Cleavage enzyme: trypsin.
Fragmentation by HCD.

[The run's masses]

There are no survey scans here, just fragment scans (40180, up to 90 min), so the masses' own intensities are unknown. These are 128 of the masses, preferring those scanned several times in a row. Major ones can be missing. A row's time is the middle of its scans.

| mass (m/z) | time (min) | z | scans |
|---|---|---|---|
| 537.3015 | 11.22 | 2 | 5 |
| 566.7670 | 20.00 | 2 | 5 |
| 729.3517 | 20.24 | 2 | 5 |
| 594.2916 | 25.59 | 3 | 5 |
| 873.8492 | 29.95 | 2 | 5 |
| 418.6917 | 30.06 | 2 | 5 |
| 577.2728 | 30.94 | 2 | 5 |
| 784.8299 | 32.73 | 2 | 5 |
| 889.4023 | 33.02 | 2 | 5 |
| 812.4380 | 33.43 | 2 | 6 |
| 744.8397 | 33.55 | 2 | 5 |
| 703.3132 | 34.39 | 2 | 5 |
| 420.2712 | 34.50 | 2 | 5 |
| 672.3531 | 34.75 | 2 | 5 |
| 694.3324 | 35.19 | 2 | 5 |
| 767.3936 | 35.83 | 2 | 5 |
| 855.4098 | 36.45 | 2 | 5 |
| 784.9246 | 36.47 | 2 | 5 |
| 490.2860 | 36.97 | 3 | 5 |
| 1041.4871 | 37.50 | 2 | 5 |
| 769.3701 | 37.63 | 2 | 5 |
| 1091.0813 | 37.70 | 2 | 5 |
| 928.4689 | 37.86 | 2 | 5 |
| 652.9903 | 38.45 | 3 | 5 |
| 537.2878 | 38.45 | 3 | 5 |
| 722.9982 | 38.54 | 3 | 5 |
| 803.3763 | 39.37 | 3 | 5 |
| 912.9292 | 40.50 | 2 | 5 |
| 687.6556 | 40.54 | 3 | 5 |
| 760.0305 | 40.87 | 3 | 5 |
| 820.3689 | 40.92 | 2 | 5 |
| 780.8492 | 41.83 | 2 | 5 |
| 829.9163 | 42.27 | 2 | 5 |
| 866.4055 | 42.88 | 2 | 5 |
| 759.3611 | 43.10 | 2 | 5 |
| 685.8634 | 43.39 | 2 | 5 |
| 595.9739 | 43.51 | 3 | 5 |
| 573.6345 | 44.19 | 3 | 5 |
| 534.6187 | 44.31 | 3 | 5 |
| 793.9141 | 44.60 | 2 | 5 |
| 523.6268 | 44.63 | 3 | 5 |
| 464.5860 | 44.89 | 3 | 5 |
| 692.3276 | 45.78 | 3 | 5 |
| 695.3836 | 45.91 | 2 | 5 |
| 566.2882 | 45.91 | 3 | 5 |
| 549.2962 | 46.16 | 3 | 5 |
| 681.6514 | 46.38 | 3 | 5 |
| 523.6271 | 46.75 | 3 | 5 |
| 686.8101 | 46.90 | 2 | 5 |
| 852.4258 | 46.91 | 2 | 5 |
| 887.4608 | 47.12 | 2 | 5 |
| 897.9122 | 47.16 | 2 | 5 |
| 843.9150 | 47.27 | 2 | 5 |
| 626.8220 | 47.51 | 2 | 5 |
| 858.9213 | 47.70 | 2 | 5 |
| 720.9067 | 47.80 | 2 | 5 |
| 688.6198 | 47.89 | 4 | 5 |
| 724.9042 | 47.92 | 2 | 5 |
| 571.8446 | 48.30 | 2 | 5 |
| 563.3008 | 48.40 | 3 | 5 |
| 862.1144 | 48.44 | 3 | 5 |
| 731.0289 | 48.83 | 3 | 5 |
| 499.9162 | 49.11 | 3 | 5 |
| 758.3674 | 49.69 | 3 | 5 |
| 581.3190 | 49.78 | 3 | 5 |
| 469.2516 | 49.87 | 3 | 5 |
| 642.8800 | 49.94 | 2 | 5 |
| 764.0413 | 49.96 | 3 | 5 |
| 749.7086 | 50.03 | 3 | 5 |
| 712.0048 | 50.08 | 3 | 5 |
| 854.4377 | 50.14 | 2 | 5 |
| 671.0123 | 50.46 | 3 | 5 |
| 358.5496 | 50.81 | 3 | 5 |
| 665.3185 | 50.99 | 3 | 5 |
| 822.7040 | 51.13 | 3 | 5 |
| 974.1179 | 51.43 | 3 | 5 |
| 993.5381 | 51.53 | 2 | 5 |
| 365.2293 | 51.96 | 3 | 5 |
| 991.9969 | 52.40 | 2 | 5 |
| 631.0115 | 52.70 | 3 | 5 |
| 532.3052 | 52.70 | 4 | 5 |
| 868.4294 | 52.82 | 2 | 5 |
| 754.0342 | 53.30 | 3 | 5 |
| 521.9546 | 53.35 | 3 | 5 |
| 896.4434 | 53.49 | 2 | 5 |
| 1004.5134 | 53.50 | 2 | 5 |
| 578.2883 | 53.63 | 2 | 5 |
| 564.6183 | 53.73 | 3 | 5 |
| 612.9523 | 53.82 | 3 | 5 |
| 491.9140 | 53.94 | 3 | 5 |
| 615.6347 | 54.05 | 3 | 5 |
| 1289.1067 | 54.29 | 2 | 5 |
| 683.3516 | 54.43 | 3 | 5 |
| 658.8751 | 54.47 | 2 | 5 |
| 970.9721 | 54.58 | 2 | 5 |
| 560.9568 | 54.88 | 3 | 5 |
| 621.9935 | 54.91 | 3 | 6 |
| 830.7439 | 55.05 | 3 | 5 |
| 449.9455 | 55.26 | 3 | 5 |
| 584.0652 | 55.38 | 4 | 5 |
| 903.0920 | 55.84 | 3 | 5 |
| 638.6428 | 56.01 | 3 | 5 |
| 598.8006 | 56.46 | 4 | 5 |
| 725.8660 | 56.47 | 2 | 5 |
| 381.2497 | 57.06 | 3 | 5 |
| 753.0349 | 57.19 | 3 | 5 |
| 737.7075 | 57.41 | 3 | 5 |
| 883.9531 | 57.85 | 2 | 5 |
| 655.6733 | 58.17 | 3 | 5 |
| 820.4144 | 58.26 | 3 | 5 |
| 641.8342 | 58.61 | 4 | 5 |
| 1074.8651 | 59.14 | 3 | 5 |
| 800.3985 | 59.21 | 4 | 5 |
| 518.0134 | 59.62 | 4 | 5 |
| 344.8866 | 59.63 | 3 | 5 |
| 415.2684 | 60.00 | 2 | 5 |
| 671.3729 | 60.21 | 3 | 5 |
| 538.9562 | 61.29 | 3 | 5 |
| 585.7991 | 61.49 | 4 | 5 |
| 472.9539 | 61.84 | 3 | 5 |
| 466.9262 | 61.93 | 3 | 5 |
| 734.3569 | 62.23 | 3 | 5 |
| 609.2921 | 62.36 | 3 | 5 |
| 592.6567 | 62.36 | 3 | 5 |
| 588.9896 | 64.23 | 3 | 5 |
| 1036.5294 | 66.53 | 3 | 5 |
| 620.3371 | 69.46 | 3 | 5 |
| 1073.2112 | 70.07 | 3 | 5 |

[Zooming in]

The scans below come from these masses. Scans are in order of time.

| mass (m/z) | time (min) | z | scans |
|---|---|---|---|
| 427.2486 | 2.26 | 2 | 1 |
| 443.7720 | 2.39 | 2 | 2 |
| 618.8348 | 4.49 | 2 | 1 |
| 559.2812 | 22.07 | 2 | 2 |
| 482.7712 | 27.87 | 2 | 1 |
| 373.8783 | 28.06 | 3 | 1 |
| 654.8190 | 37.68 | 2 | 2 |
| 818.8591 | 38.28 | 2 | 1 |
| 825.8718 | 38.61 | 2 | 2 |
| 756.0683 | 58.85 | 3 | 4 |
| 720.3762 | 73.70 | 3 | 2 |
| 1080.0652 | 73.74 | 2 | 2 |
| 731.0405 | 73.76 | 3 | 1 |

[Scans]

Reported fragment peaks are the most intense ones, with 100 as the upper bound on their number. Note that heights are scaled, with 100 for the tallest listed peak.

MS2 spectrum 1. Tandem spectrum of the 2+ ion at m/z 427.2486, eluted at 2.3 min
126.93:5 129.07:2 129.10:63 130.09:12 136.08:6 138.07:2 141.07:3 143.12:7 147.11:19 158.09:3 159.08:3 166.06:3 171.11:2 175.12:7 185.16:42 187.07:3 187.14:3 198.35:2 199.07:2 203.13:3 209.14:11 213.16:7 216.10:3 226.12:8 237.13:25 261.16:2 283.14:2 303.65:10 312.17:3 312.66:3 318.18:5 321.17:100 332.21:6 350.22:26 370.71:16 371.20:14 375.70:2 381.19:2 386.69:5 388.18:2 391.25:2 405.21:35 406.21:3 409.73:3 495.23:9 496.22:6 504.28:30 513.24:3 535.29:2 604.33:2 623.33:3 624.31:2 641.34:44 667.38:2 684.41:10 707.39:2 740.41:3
Putative peptide: LVHVSGNK
Confidence: 99%
Identified fragments: y6^2 = 321.17; y1-H2O = 129.10; y6 = 641.34; a2 = 185.16; y4 = 405.21; y5 = 504.28; b3 = 350.22; internal VH = 237.13; y1 = 147.11; y7^2 = 370.71; y1-NH3 = 130.09; internal VH-CO = 209.14; b2 = 213.16; b3-H2O = 332.21; y3 = 318.18; y6-NH3^2 = 312.66; y7 = 740.41; y6-H2O = 623.33; y6-H2O^2 = 312.17; internal HVSG = 381.19; y4-NH3 = 388.18; y2 = 261.16; y6-NH3 = 624.31; b7 = 707.39

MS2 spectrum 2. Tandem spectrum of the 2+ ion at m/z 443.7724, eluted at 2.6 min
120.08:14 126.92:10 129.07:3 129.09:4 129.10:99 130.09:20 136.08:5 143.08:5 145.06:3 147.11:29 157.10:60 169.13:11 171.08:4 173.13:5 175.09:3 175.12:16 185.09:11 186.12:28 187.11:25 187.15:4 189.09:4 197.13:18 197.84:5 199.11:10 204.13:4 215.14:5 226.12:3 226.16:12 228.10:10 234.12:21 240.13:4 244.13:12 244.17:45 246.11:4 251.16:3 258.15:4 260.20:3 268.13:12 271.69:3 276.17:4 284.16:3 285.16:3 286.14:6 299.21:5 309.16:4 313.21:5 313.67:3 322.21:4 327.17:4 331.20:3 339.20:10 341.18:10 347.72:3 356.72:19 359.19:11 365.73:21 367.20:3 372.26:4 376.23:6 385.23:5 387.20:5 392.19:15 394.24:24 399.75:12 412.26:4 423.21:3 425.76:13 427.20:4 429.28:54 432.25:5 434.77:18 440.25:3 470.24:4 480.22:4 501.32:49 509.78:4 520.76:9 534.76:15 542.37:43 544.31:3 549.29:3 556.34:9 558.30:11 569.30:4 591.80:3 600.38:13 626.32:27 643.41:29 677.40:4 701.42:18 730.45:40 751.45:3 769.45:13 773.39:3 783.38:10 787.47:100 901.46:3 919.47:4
Putative peptide: VGSTLGKPK
Confidence: 99%
Identified fragments: y8 = 787.47; a2 = 129.10; b2 = 157.10; y4 = 429.28; y2 = 244.17; y5 = 542.37; y7 = 730.45; y1 = 147.11; y6 = 643.41; internal GK = 186.12; y8^2 = 394.24; y7^2 = 365.73; y1-NH3 = 130.09; y7-H2O^2 = 356.72; precursor-H2O^2 = 434.77; internal TL-H2O = 197.13; y8-H2O = 769.45; y2-H2O = 226.16; b3 = 244.13; internal GSTL = 359.19; internal GST-H2O = 228.10; internal TL = 215.14; y8-H2O^2 = 385.23; internal LGK = 299.21; y6-H2O^2 = 313.21; y4-NH3 = 412.26; y3 = 372.26; internal GST = 246.11; internal TL-CO = 187.15; internal ST-H2O = 171.08; y6^2 = 322.21; internal ST = 189.09; b4-H2O = 327.17; b3-H2O = 226.12; b5-H2O = 440.25; internal GS = 145.06; y5^2 = 271.69

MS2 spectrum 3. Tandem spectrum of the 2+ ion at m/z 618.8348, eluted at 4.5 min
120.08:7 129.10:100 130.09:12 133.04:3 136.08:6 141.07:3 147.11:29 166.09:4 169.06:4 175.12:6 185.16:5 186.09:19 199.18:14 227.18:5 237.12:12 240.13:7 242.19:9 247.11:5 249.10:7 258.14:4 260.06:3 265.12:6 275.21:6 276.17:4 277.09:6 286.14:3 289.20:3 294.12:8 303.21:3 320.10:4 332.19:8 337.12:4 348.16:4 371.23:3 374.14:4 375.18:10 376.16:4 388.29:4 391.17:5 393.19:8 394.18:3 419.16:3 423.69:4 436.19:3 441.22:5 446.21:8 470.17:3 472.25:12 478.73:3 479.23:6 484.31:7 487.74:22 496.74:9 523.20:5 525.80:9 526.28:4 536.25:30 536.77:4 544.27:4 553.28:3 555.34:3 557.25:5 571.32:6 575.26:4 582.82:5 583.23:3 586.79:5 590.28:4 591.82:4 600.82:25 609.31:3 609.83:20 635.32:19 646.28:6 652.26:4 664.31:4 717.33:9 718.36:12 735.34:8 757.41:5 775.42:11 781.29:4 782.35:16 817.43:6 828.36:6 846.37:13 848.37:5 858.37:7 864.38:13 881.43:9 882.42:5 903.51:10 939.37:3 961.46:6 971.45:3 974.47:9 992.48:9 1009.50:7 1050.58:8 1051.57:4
Putative peptide: ANFKEEELKK picked at isotope +1
Confidence: 99%
Identified fragments: y1-H2O = 129.10; y1 = 147.11; precursor-NH3^2 = 609.83; b2 = 186.09; y1-NH3 = 130.09; y6 = 775.42; y7 = 903.51; y8^2 = 525.80; y8 = 1050.58; imm. F = 120.08; b8 = 961.46; y2 = 275.21; b7 = 848.37; y6-H2O = 757.41; y9^2 = 582.82; y3 = 388.29; b2-NH3 = 169.06; b9-NH3^2 = 536.77; b5 = 590.28; internal ELK = 371.23

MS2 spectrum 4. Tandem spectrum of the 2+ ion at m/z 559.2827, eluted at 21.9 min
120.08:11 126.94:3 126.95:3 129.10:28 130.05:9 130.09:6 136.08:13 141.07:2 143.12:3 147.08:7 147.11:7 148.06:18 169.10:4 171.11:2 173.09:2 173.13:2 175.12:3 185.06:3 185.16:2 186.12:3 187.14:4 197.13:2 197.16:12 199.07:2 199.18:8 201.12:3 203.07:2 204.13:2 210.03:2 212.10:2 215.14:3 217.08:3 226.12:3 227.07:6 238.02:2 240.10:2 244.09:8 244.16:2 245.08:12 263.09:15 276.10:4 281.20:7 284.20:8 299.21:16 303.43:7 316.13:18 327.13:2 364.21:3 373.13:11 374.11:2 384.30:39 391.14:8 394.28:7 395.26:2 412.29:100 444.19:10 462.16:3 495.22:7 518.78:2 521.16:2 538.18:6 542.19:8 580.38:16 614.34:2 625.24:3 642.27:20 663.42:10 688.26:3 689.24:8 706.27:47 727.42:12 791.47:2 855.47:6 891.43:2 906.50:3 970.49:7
Putative peptide: KGLIPAM(ox)QDE
Confidence: 99%
Identified fragments: b4 = 412.29; y6 = 706.27; a4 = 384.30; y6-CH4SO = 642.27; y1 = 148.06; internal PAM(ox) = 316.13; b6 = 580.38; b3 = 299.21; y2 = 263.09; b7 = 727.42; y2-H2O = 245.08; y3-H2O = 373.13; b7-CH4SO = 663.42; internal PAM(ox)Q = 444.19; y1-H2O = 130.05; y6-NH3 = 689.24; internal QD = 244.09; y3 = 391.14; internal GLI = 284.20; b4-H2O = 394.28; b3-H2O = 281.20; b9 = 970.49; b8 = 855.47; y4 = 538.18; b2-NH3 = 169.10; internal M(ox)Q = 276.10; b7^2 = 364.21; y6-H2O = 688.26; b2 = 186.12; internal GL-CO = 143.12; internal AM(ox)QD = 462.16; internal GL = 171.11; y4-NH3 = 521.16; b4-NH3 = 395.26

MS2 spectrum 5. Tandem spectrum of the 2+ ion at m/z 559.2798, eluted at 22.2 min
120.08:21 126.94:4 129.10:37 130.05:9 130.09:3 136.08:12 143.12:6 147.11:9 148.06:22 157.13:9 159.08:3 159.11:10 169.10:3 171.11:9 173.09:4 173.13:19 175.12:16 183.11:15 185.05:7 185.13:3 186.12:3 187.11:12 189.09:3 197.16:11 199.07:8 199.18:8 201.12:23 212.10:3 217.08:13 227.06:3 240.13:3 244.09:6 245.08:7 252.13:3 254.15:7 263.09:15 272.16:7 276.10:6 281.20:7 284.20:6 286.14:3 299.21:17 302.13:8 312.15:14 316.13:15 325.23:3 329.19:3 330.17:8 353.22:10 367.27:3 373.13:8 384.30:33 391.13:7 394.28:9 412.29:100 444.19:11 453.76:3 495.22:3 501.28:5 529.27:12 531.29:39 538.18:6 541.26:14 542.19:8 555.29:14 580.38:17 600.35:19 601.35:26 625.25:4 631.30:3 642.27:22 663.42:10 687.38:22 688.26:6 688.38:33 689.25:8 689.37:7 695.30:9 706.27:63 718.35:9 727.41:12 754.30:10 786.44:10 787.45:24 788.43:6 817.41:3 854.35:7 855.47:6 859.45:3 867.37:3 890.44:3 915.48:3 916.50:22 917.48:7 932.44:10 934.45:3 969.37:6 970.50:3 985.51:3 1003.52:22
Same precursor as scan 4 and at about the same time. The peaks in common include scan 4's b6, b7, b8, b9, y1, y2, y4 and y6.
Putative peptide: KGLIPAM(ox)QDE
Confidence: 99%
Identified fragments: b4 = 412.29; y6 = 706.27; a4 = 384.30; y1 = 148.06; y6-CH4SO = 642.27; b3 = 299.21; b6 = 580.38; y2 = 263.09; b7 = 727.41; internal PAM(ox)Q = 444.19; y8 = 932.44; b7-CH4SO = 663.42; y1-H2O = 130.05; b4-H2O = 394.28; y6-NH3 = 689.25; y3-H2O = 373.13; y2-H2O = 245.08; b3-H2O = 281.20; y6-H2O = 688.26; b8 = 855.47; internal GLI = 284.20; y4 = 538.18; b9 = 970.50; b2-NH3 = 169.10; b2 = 186.12

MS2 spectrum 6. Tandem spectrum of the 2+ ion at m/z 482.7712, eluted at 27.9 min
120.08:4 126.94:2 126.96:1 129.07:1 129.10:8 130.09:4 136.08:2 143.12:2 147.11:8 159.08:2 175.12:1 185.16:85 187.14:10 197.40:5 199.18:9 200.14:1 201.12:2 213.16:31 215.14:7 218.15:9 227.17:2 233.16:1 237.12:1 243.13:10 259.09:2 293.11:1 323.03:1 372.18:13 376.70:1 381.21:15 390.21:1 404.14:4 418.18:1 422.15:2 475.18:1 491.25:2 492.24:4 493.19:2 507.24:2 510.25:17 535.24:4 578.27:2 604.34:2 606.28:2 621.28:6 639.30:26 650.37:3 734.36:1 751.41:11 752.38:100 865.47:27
Putative peptide: VLLEEYAK
Confidence: 99%
Identified fragments: y6 = 752.38; a2 = 185.16; b2 = 213.16; y7 = 865.47; y5 = 639.30; y4 = 510.25; y3 = 381.21; internal LEE = 372.18; internal LE = 243.13; internal LL-CO = 199.18; y2 = 218.15; y1-H2O = 129.10; y1 = 147.11; internal LE-CO = 215.14; y5-H2O = 621.28; y4-H2O = 492.24; internal LEEY = 535.24; internal EEY-H2O = 404.14; y1-NH3 = 130.09; internal EEY = 422.15; internal LL = 227.17; internal EE = 259.09; y2-NH3 = 201.12; imm. Y = 136.08; internal EEYA = 493.19; y6^2 = 376.70; internal EY = 293.11; y2-H2O = 200.14

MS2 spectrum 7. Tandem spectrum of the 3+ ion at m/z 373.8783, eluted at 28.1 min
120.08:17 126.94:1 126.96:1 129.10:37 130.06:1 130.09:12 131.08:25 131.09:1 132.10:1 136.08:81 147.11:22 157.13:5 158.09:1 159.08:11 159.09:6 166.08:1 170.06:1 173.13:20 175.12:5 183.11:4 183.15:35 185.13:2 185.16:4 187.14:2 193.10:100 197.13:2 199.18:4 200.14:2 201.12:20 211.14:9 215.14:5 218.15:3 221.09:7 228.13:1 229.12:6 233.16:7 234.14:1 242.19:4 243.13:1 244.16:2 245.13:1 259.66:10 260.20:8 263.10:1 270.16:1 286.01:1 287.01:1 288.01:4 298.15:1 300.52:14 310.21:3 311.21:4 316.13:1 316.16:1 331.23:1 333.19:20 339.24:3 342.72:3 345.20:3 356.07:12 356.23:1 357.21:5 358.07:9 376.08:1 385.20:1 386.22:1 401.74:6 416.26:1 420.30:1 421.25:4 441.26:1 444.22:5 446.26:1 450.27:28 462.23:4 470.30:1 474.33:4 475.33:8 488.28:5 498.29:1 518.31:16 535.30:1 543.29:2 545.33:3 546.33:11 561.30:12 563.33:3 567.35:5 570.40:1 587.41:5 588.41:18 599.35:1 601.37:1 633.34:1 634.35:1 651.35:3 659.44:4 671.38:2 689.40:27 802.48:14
Putative peptide: GYPLKVEWK
Confidence: 99%
Identified fragments: a2 = 193.10; imm. Y = 136.08; y1-H2O = 129.10; internal PL-CO = 183.15; y7^2 = 450.27; y5 = 689.40; y1 = 147.11; y2 = 333.19; internal VE-CO = 201.12; y7^3 = 300.52; y6 = 802.48; y1-NH3 = 130.09; y4 = 561.30; internal PL = 211.14; b2 = 221.09; internal VE = 229.12; y6^2 = 401.74; imm. W = 159.09; internal KVE = 357.21; y3-H2O = 444.22; internal PLKVE = 567.35; y3 = 462.23; internal LK = 242.19; y5^2 = 345.20; internal PLK = 339.24; y5-H2O = 671.38; y4-H2O = 543.29; y2-NH3 = 316.16; internal LKVE = 470.30; internal EW = 316.13; y1-NH3 M+1 = 131.09; y7-H2O^2 = 441.26

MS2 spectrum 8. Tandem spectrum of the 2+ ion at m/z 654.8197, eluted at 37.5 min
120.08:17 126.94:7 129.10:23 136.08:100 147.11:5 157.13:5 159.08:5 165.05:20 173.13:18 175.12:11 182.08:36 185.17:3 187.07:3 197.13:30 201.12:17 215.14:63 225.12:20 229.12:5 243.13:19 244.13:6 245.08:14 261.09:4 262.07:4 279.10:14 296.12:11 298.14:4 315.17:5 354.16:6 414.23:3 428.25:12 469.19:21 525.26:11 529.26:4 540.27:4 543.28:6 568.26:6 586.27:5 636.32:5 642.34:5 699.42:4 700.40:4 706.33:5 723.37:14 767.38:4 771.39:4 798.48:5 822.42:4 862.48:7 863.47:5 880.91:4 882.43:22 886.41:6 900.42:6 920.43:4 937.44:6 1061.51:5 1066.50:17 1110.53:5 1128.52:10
Putative peptide: ELEDVKADLNY
Confidence: 99%
Identified fragments: imm. Y = 136.08; a2 = 215.14; y1 = 182.08; b8-H2O = 882.43; b4-H2O = 469.19; b2-H2O = 225.12; b2 = 243.13; internal DL-CO = 201.12; y9 = 1066.50; internal ED = 245.08; y6 = 723.37; y2-NH3 = 279.10; internal KADL = 428.25; y2 = 296.12; b8 = 900.42; b5-H2O = 568.26; b3-H2O = 354.16; y6-NH3 = 706.33; b10-NH3 = 1110.53; internal DL = 229.12; b5 = 586.27; internal AD-CO = 159.08; internal KAD = 315.17; y8-NH3 = 920.43; internal DVKA = 414.23; internal AD = 187.07

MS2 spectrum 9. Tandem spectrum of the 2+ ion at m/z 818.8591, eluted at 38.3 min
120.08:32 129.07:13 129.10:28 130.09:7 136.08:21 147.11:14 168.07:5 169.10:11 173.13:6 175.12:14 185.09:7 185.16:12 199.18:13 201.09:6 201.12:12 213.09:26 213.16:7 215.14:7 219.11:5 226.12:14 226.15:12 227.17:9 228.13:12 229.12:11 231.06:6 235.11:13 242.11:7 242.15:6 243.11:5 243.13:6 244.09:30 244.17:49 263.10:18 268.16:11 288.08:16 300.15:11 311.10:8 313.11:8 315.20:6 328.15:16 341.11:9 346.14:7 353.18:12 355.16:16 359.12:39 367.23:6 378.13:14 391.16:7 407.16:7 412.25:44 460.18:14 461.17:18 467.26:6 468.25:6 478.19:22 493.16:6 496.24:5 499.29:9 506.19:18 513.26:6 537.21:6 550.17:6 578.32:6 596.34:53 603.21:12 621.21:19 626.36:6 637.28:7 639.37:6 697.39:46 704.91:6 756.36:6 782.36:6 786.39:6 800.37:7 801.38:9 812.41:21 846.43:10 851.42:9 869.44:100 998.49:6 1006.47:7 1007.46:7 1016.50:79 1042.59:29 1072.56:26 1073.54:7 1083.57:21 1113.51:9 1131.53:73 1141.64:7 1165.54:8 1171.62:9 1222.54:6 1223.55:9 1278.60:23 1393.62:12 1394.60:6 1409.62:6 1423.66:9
Putative peptide: AGDDFDFGDTPSPAPK
Confidence: 99%
Identified fragments: y9 = 869.44; y10 = 1016.50; y11 = 1131.53; y6 = 596.34; y2 = 244.17; y7 = 697.39; y4 = 412.25; b4 = 359.12; imm. F = 120.08; b3 = 244.09; y1-H2O = 129.10; y12 = 1278.60; a5 = 478.19; y8 = 812.41; b6 = 621.21; b5 = 506.19; internal DF = 263.10; internal GDD = 288.08; y1 = 147.11; internal DDF = 378.13; b2 = 129.07; internal DF-CO = 235.11; internal PSPA = 353.18; b6-H2O = 603.21; y13 = 1393.62; y2-H2O = 226.15; internal PA = 169.10; y5 = 499.29; b4-H2O = 341.11; y9-H2O = 851.42; y1-NH3 = 130.09; internal PS = 185.09; y3 = 315.20; internal DD = 231.06; y10-H2O = 998.49; internal DDFD = 493.16

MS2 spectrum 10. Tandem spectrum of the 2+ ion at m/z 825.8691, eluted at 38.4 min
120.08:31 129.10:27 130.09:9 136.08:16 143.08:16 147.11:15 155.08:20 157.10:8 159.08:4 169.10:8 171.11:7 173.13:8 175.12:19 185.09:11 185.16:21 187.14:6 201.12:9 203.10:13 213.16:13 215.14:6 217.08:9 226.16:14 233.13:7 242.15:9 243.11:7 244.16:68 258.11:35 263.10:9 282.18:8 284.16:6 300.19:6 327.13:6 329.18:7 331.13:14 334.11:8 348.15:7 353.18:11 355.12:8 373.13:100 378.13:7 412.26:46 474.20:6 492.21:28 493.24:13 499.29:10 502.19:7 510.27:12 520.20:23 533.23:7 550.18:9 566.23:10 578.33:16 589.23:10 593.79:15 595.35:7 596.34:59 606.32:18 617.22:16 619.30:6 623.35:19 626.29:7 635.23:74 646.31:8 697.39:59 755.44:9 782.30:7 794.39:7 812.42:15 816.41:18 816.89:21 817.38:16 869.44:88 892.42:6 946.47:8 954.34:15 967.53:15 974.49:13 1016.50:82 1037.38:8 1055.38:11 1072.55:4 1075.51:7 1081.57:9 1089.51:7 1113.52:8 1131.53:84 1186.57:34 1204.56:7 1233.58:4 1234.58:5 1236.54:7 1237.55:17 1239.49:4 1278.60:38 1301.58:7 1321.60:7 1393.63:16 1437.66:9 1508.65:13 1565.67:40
Putative peptide: not identified

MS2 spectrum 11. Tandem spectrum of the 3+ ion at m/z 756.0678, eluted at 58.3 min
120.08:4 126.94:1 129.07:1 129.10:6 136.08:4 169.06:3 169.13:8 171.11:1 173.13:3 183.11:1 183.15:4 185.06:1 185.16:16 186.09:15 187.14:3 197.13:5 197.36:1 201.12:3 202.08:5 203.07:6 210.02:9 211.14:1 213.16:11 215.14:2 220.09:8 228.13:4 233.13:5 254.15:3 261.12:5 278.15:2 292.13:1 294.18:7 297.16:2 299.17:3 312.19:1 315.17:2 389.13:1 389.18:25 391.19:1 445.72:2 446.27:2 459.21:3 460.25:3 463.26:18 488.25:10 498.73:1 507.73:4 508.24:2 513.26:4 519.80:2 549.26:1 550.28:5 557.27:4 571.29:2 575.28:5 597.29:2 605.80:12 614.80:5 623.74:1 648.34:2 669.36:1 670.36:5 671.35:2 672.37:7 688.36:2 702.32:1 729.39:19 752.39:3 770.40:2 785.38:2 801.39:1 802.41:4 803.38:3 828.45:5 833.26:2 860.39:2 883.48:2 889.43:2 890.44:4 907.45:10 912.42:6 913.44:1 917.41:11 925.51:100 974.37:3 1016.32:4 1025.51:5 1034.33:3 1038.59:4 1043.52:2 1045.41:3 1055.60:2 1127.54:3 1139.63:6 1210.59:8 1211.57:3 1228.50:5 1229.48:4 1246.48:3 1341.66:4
Putative peptide: GQIC(cam)KDTGGPITIPVGPETLGR
Confidence: 99%
Identified fragments: y9 = 925.51; y7 = 729.39; y9^2 = 463.26; b2 = 186.09; b12-H2O^2 = 605.80; b9 = 917.41; internal PV-CO = 169.13; b12-H2O = 1210.59; internal PIT-H2O = 294.18; y6 = 672.37; y11 = 1139.63; y8 = 828.45; b12^2 = 614.80; internal PV = 197.13; internal PI-CO = 183.15; y10 = 1038.59; b10^2 = 507.73; b13 = 1341.66; internal IT-CO = 187.14; b3 = 299.17; b7 = 803.38; b4 = 459.21; internal PVG = 254.15; b11 = 1127.54; b12-NH3 = 1211.57; b2-NH3 = 169.06; b13^2 = 671.35; b7-H2O = 785.38; b8 = 860.39; y10^2 = 519.80; y4 = 446.27; internal IT = 215.14; b10-H2O^2 = 498.73; internal PIT = 312.19; internal PI = 211.14; b6 = 702.32; internal LG = 171.11

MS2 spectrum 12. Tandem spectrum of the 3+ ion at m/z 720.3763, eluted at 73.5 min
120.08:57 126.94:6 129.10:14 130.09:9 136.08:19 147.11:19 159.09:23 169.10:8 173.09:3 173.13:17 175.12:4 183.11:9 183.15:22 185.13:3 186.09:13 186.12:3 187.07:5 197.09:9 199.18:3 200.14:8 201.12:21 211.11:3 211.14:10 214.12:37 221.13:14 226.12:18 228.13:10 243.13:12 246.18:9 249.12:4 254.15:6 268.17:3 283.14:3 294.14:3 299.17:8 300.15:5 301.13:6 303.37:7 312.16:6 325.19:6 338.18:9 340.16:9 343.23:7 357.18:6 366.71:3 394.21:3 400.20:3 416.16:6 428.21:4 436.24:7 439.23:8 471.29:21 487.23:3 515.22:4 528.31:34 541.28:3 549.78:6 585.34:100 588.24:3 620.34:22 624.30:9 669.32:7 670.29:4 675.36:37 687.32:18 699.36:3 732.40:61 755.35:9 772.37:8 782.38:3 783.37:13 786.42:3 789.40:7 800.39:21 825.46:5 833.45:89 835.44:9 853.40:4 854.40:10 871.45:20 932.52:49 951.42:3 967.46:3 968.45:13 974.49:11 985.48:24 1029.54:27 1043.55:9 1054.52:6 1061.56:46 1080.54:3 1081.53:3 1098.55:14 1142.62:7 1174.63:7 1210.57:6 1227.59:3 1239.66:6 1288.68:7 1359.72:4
Putative peptide: VNWDTALANIEVTFGGPQVK
Confidence: 99%
Identified fragments: y6 = 585.34; y8 = 833.45; y7 = 732.40; imm. F = 120.08; y9 = 932.52; y10 = 1061.56; b2 = 214.12; y5 = 528.31; b9 = 985.48; imm. W = 159.09; b7 = 800.39; internal VT = 201.12; y4 = 471.29; y17-H2O^2 = 871.45; y1 = 147.11; internal PQ = 226.12; b6 = 687.32; internal VT-CO = 173.13; internal TF-CO = 221.13; y1-H2O = 129.10; b10 = 1098.55; b7-NH3 = 783.37; b9-NH3 = 968.45; internal AN = 186.09; internal IE = 243.13; internal NI = 228.13; b8-NH3 = 854.40; y10-H2O = 1043.55; y1-NH3 = 130.09; internal GGPQ = 340.16; b2-NH3 = 197.09; internal VT-H2O = 183.11; y2 = 246.18; internal LAN = 299.17; internal NI-CO = 200.14; y12 = 1288.68; internal NIE = 357.18; internal PQV = 325.19; b11-NH3 = 1210.57; internal NWD = 416.16; internal NW = 301.13; b4 = 515.22; b6-NH3 = 670.29; internal TF = 249.12; y13 = 1359.72; y7^2 = 366.71; internal AL = 185.13; b7-H2O = 782.38; b9-H2O = 967.46; b11 = 1227.59; b3 = 400.20; a2 = 186.12; b10-NH3 = 1081.53; internal TA = 173.09; b10-H2O = 1080.54; a4 = 487.23; internal GPQ = 283.14

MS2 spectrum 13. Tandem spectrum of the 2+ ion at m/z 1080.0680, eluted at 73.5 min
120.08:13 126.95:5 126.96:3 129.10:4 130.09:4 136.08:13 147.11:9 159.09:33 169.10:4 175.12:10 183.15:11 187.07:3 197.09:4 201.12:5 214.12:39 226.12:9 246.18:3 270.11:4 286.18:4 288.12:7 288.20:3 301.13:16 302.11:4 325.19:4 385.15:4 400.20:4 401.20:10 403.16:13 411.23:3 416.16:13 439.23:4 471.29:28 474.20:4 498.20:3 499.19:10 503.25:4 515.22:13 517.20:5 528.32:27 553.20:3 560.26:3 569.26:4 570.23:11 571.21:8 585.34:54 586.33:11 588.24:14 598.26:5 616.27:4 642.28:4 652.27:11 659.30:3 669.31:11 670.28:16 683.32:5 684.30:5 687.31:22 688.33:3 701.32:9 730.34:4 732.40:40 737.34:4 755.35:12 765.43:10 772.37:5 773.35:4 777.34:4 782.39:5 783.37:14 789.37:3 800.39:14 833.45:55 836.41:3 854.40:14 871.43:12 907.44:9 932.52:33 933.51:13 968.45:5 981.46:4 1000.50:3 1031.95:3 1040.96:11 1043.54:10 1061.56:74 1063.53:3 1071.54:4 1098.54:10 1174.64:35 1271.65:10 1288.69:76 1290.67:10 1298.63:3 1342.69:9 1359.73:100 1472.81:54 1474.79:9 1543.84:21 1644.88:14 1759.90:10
The same neutral mass as scan 12, at another charge and at about the same time. Recurring here: that scan's y5, y6, y7, y8, y9, y10, y12 and y13.
Putative peptide: VNWDTALANIEVTFGGPQVK
Confidence: 90%
Identified fragments: y13 = 1359.73; y12 = 1288.69; y10 = 1061.56; y8 = 833.45; y14 = 1472.81; y6 = 585.34; y7 = 732.40; b2 = 214.12; y11 = 1174.64; imm. W = 159.09; y9 = 932.52; y4 = 471.29; y5 = 528.32; b6 = 687.31; y15 = 1543.84; internal NW = 301.13; b6-NH3 = 670.28; b7-NH3 = 783.37; b8-NH3 = 854.40; b7 = 800.39; y16 = 1644.88; imm. F = 120.08; internal NWD = 416.16; b4 = 515.22; internal WDT = 403.16; b8 = 871.43; internal DTAL = 401.20; y10-H2O = 1043.54; internal PQ = 226.12; y13-NH3 = 1342.69; y1 = 147.11; b7-H2O = 782.39; b5-H2O = 598.26; internal NWDT = 517.20; internal VT = 201.12; b9-NH3 = 968.45; b3 = 400.20; b2-NH3 = 197.09; internal TAL = 286.18; internal WDT-H2O = 385.15; internal PQV = 325.19; y1-H2O = 129.10; y1-NH3 = 130.09; b5 = 616.27; precursor-NH3^2 = 1071.54; internal WD = 302.11; internal WDTA = 474.20; b4-NH3 = 498.20; y2 = 246.18

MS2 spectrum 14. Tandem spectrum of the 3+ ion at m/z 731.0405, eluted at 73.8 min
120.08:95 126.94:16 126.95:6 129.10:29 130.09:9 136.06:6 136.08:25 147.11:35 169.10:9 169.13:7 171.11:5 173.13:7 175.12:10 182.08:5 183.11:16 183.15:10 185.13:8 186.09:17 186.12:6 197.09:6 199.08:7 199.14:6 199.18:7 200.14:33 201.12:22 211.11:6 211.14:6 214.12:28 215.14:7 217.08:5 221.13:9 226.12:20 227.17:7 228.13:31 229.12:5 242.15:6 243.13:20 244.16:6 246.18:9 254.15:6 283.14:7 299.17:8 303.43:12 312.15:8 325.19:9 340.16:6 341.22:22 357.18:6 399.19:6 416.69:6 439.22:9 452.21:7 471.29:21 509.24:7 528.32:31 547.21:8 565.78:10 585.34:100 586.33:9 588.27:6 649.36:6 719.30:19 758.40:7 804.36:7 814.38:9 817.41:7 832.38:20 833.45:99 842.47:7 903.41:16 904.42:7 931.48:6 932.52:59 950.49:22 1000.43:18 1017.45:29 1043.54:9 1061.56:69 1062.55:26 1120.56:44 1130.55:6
Compared with scan 13, the neutral mass is about 31.98 Da heavier. The peaks in common include scan 13's y1, y2, y4, y5, y6, y8, y9 and y10. Moved by the same mass: that scan's b4 to 547.21, b6 to 719.30, b7 to 832.38.
Putative peptide: VNW(diox)DTALANIEVTFGGPQVK
Confidence: 85%
Identified fragments: y6 = 585.34; y8 = 833.45; imm. F = 120.08; y10 = 1061.56; y9 = 932.52; y1 = 147.11; internal NI-CO = 200.14; internal NI = 228.13; y5 = 528.32; b9 = 1017.45; y1-H2O = 129.10; b2 = 214.12; internal VT = 201.12; y4 = 471.29; internal PQ = 226.12; b7 = 832.38; internal IE = 243.13; b6 = 719.30; b9-NH3 = 1000.43; internal AN = 186.09; internal VT-H2O = 183.11; y1-NH3 = 130.09; y10-H2O = 1043.54; y2 = 246.18; b7-H2O = 814.38; internal PQV = 325.19; internal AL = 185.13; internal LAN = 299.17; b4 = 547.21; internal IE-CO = 215.14; internal GPQ = 283.14; internal VT-CO = 173.13; b10 = 1130.55; internal GGPQ = 340.16; b2-NH3 = 197.09; a2 = 186.12; internal NIE = 357.18; internal EV-H2O = 211.11; internal DT = 217.08; internal EV = 229.12

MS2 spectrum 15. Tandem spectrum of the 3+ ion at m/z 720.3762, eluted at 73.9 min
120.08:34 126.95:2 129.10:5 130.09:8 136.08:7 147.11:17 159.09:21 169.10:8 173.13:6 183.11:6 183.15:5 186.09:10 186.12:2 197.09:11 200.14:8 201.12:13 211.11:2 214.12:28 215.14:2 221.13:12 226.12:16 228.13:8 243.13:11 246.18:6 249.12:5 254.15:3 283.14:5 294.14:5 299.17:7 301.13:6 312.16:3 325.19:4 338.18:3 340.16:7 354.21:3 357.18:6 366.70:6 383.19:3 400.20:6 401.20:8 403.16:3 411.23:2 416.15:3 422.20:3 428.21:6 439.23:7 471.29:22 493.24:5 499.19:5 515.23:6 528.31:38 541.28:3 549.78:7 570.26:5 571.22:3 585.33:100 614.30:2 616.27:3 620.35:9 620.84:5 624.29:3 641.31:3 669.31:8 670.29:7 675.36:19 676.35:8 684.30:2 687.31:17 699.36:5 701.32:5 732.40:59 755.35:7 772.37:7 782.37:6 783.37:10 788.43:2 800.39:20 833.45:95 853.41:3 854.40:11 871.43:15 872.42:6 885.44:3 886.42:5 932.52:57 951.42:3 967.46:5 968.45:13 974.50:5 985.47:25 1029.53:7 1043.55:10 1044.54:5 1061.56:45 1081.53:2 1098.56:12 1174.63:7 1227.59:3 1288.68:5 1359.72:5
Same precursor as scan 12 and at about the same time. Shared peaks include that scan's y6, y7, y7^2, y8, y9, y10, y12 and y13.
Putative peptide: VNWDTALANIEVTFGGPQVK
Confidence: 99%
Identified fragments: y6 = 585.33; y8 = 833.45; y7 = 732.40; y9 = 932.52; y10 = 1061.56; y5 = 528.31; imm. F = 120.08; b2 = 214.12; b9 = 985.47; y4 = 471.29; imm. W = 159.09; b7 = 800.39; b6 = 687.31; y1 = 147.11; internal PQ = 226.12; b8 = 871.43; internal VT = 201.12; b9-NH3 = 968.45; internal TF-CO = 221.13; b10 = 1098.56; internal IE = 243.13; b2-NH3 = 197.09; b8-NH3 = 854.40; b7-NH3 = 783.37; y10-H2O = 1043.55; internal AN = 186.09; internal NI = 228.13; internal DTAL = 401.20; internal NI-CO = 200.14; y1-NH3 = 130.09; internal GGPQ = 340.16; y11 = 1174.63; internal LAN = 299.17; y2 = 246.18; internal VT-CO = 173.13; y7^2 = 366.70; internal VT-H2O = 183.11; internal NW = 301.13; b7-H2O = 782.37; b3 = 400.20; internal NIE = 357.18; b4 = 515.23; internal ANIE = 428.21; internal GPQ = 283.14; y13 = 1359.72; y12 = 1288.68; y1-H2O = 129.10; y10-NH3 = 1044.54; internal TF = 249.12; b9-H2O = 967.46; internal PQV = 325.19; b5 = 616.27; internal NWD = 416.15; b8-H2O = 853.41; internal WDT = 403.16; b11 = 1227.59; b10-NH3 = 1081.53; a2 = 186.12; internal IE-CO = 215.14

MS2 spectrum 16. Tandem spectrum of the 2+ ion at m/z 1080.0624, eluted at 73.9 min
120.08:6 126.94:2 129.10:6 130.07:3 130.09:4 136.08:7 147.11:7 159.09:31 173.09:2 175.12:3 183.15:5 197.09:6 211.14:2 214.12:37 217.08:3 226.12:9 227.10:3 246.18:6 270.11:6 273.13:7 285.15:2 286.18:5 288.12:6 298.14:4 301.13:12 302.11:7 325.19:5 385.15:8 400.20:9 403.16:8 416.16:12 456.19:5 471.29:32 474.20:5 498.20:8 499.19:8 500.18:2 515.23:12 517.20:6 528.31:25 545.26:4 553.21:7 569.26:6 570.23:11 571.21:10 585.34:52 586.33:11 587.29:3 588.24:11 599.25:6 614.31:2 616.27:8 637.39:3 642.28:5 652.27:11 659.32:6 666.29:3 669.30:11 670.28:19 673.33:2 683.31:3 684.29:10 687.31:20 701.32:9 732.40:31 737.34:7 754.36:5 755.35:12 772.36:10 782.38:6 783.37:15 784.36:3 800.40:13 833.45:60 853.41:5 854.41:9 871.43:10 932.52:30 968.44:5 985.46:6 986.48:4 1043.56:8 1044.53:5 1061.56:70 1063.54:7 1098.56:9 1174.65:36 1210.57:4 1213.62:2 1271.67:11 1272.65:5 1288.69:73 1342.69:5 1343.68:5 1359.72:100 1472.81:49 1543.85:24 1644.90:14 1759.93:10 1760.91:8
Same neutral mass as scan 12, in a different charge state and at about the same time. The peaks in common include scan 12's y5, y6, y7, y8, y9, y10, y12 and y13.
Putative peptide: VNWDTALANIEVTFGGPQVK
Confidence: 99%
Identified fragments: y13 = 1359.72; y12 = 1288.69; y10 = 1061.56; y8 = 833.45; y6 = 585.34; y14 = 1472.81; b2 = 214.12; y11 = 1174.65; y4 = 471.29; y7 = 732.40; imm. W = 159.09; y9 = 932.52; y5 = 528.31; y15 = 1543.85; b6 = 687.31; b6-NH3 = 670.28; b7-NH3 = 783.37; y16 = 1644.90; b7 = 800.40; internal NW = 301.13; b4 = 515.23; internal NWD = 416.16; b6-H2O = 669.30; y12-NH3 = 1271.67; y17 = 1759.93; b8 = 871.43; b8-NH3 = 854.41; b3 = 400.20; b10 = 1098.56; internal PQ = 226.12; internal WDT-H2O = 385.15; b4-NH3 = 498.20; y10-H2O = 1043.56; b5 = 616.27; internal WDT = 403.16; internal NW-CO = 273.13; y1 = 147.11; internal WD = 302.11; b5-NH3 = 599.25; y2 = 246.18; b7-H2O = 782.38; internal NWDT = 517.20; b9 = 985.46; internal DTA-H2O = 270.11; b2-NH3 = 197.09; imm. F = 120.08; internal DTA = 288.12; y1-H2O = 129.10; internal TAL = 286.18; y13-NH3 = 1342.69; b8-H2O = 853.41; y10-NH3 = 1044.53; b9-NH3 = 968.44; internal WDTA = 474.20; internal PQV = 325.19; y1-NH3 = 130.09; b11-NH3 = 1210.57; internal DT = 217.08; internal TA = 173.09

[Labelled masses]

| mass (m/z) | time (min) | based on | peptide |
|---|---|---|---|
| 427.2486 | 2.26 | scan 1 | LVHVSGNK |
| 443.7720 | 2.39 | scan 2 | VGSTLGKPK |
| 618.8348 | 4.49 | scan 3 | ANFKEEELKK picked at isotope +1 |
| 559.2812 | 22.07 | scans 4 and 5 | KGLIPAM(ox)QDE |
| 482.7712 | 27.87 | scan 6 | VLLEEYAK |
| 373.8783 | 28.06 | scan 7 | GYPLKVEWK |
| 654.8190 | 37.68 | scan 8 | ELEDVKADLNY |
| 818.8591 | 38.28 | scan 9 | AGDDFDFGDTPSPAPK |
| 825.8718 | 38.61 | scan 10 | not assigned |
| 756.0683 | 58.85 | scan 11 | GQIC(cam)KDTGGPITIPVGPETLGR |
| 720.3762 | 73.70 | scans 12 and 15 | VNWDTALANIEVTFGGPQVK |
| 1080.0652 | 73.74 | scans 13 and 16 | VNWDTALANIEVTFGGPQVK |
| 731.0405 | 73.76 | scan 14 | VNW(diox)DTALANIEVTFGGPQVK |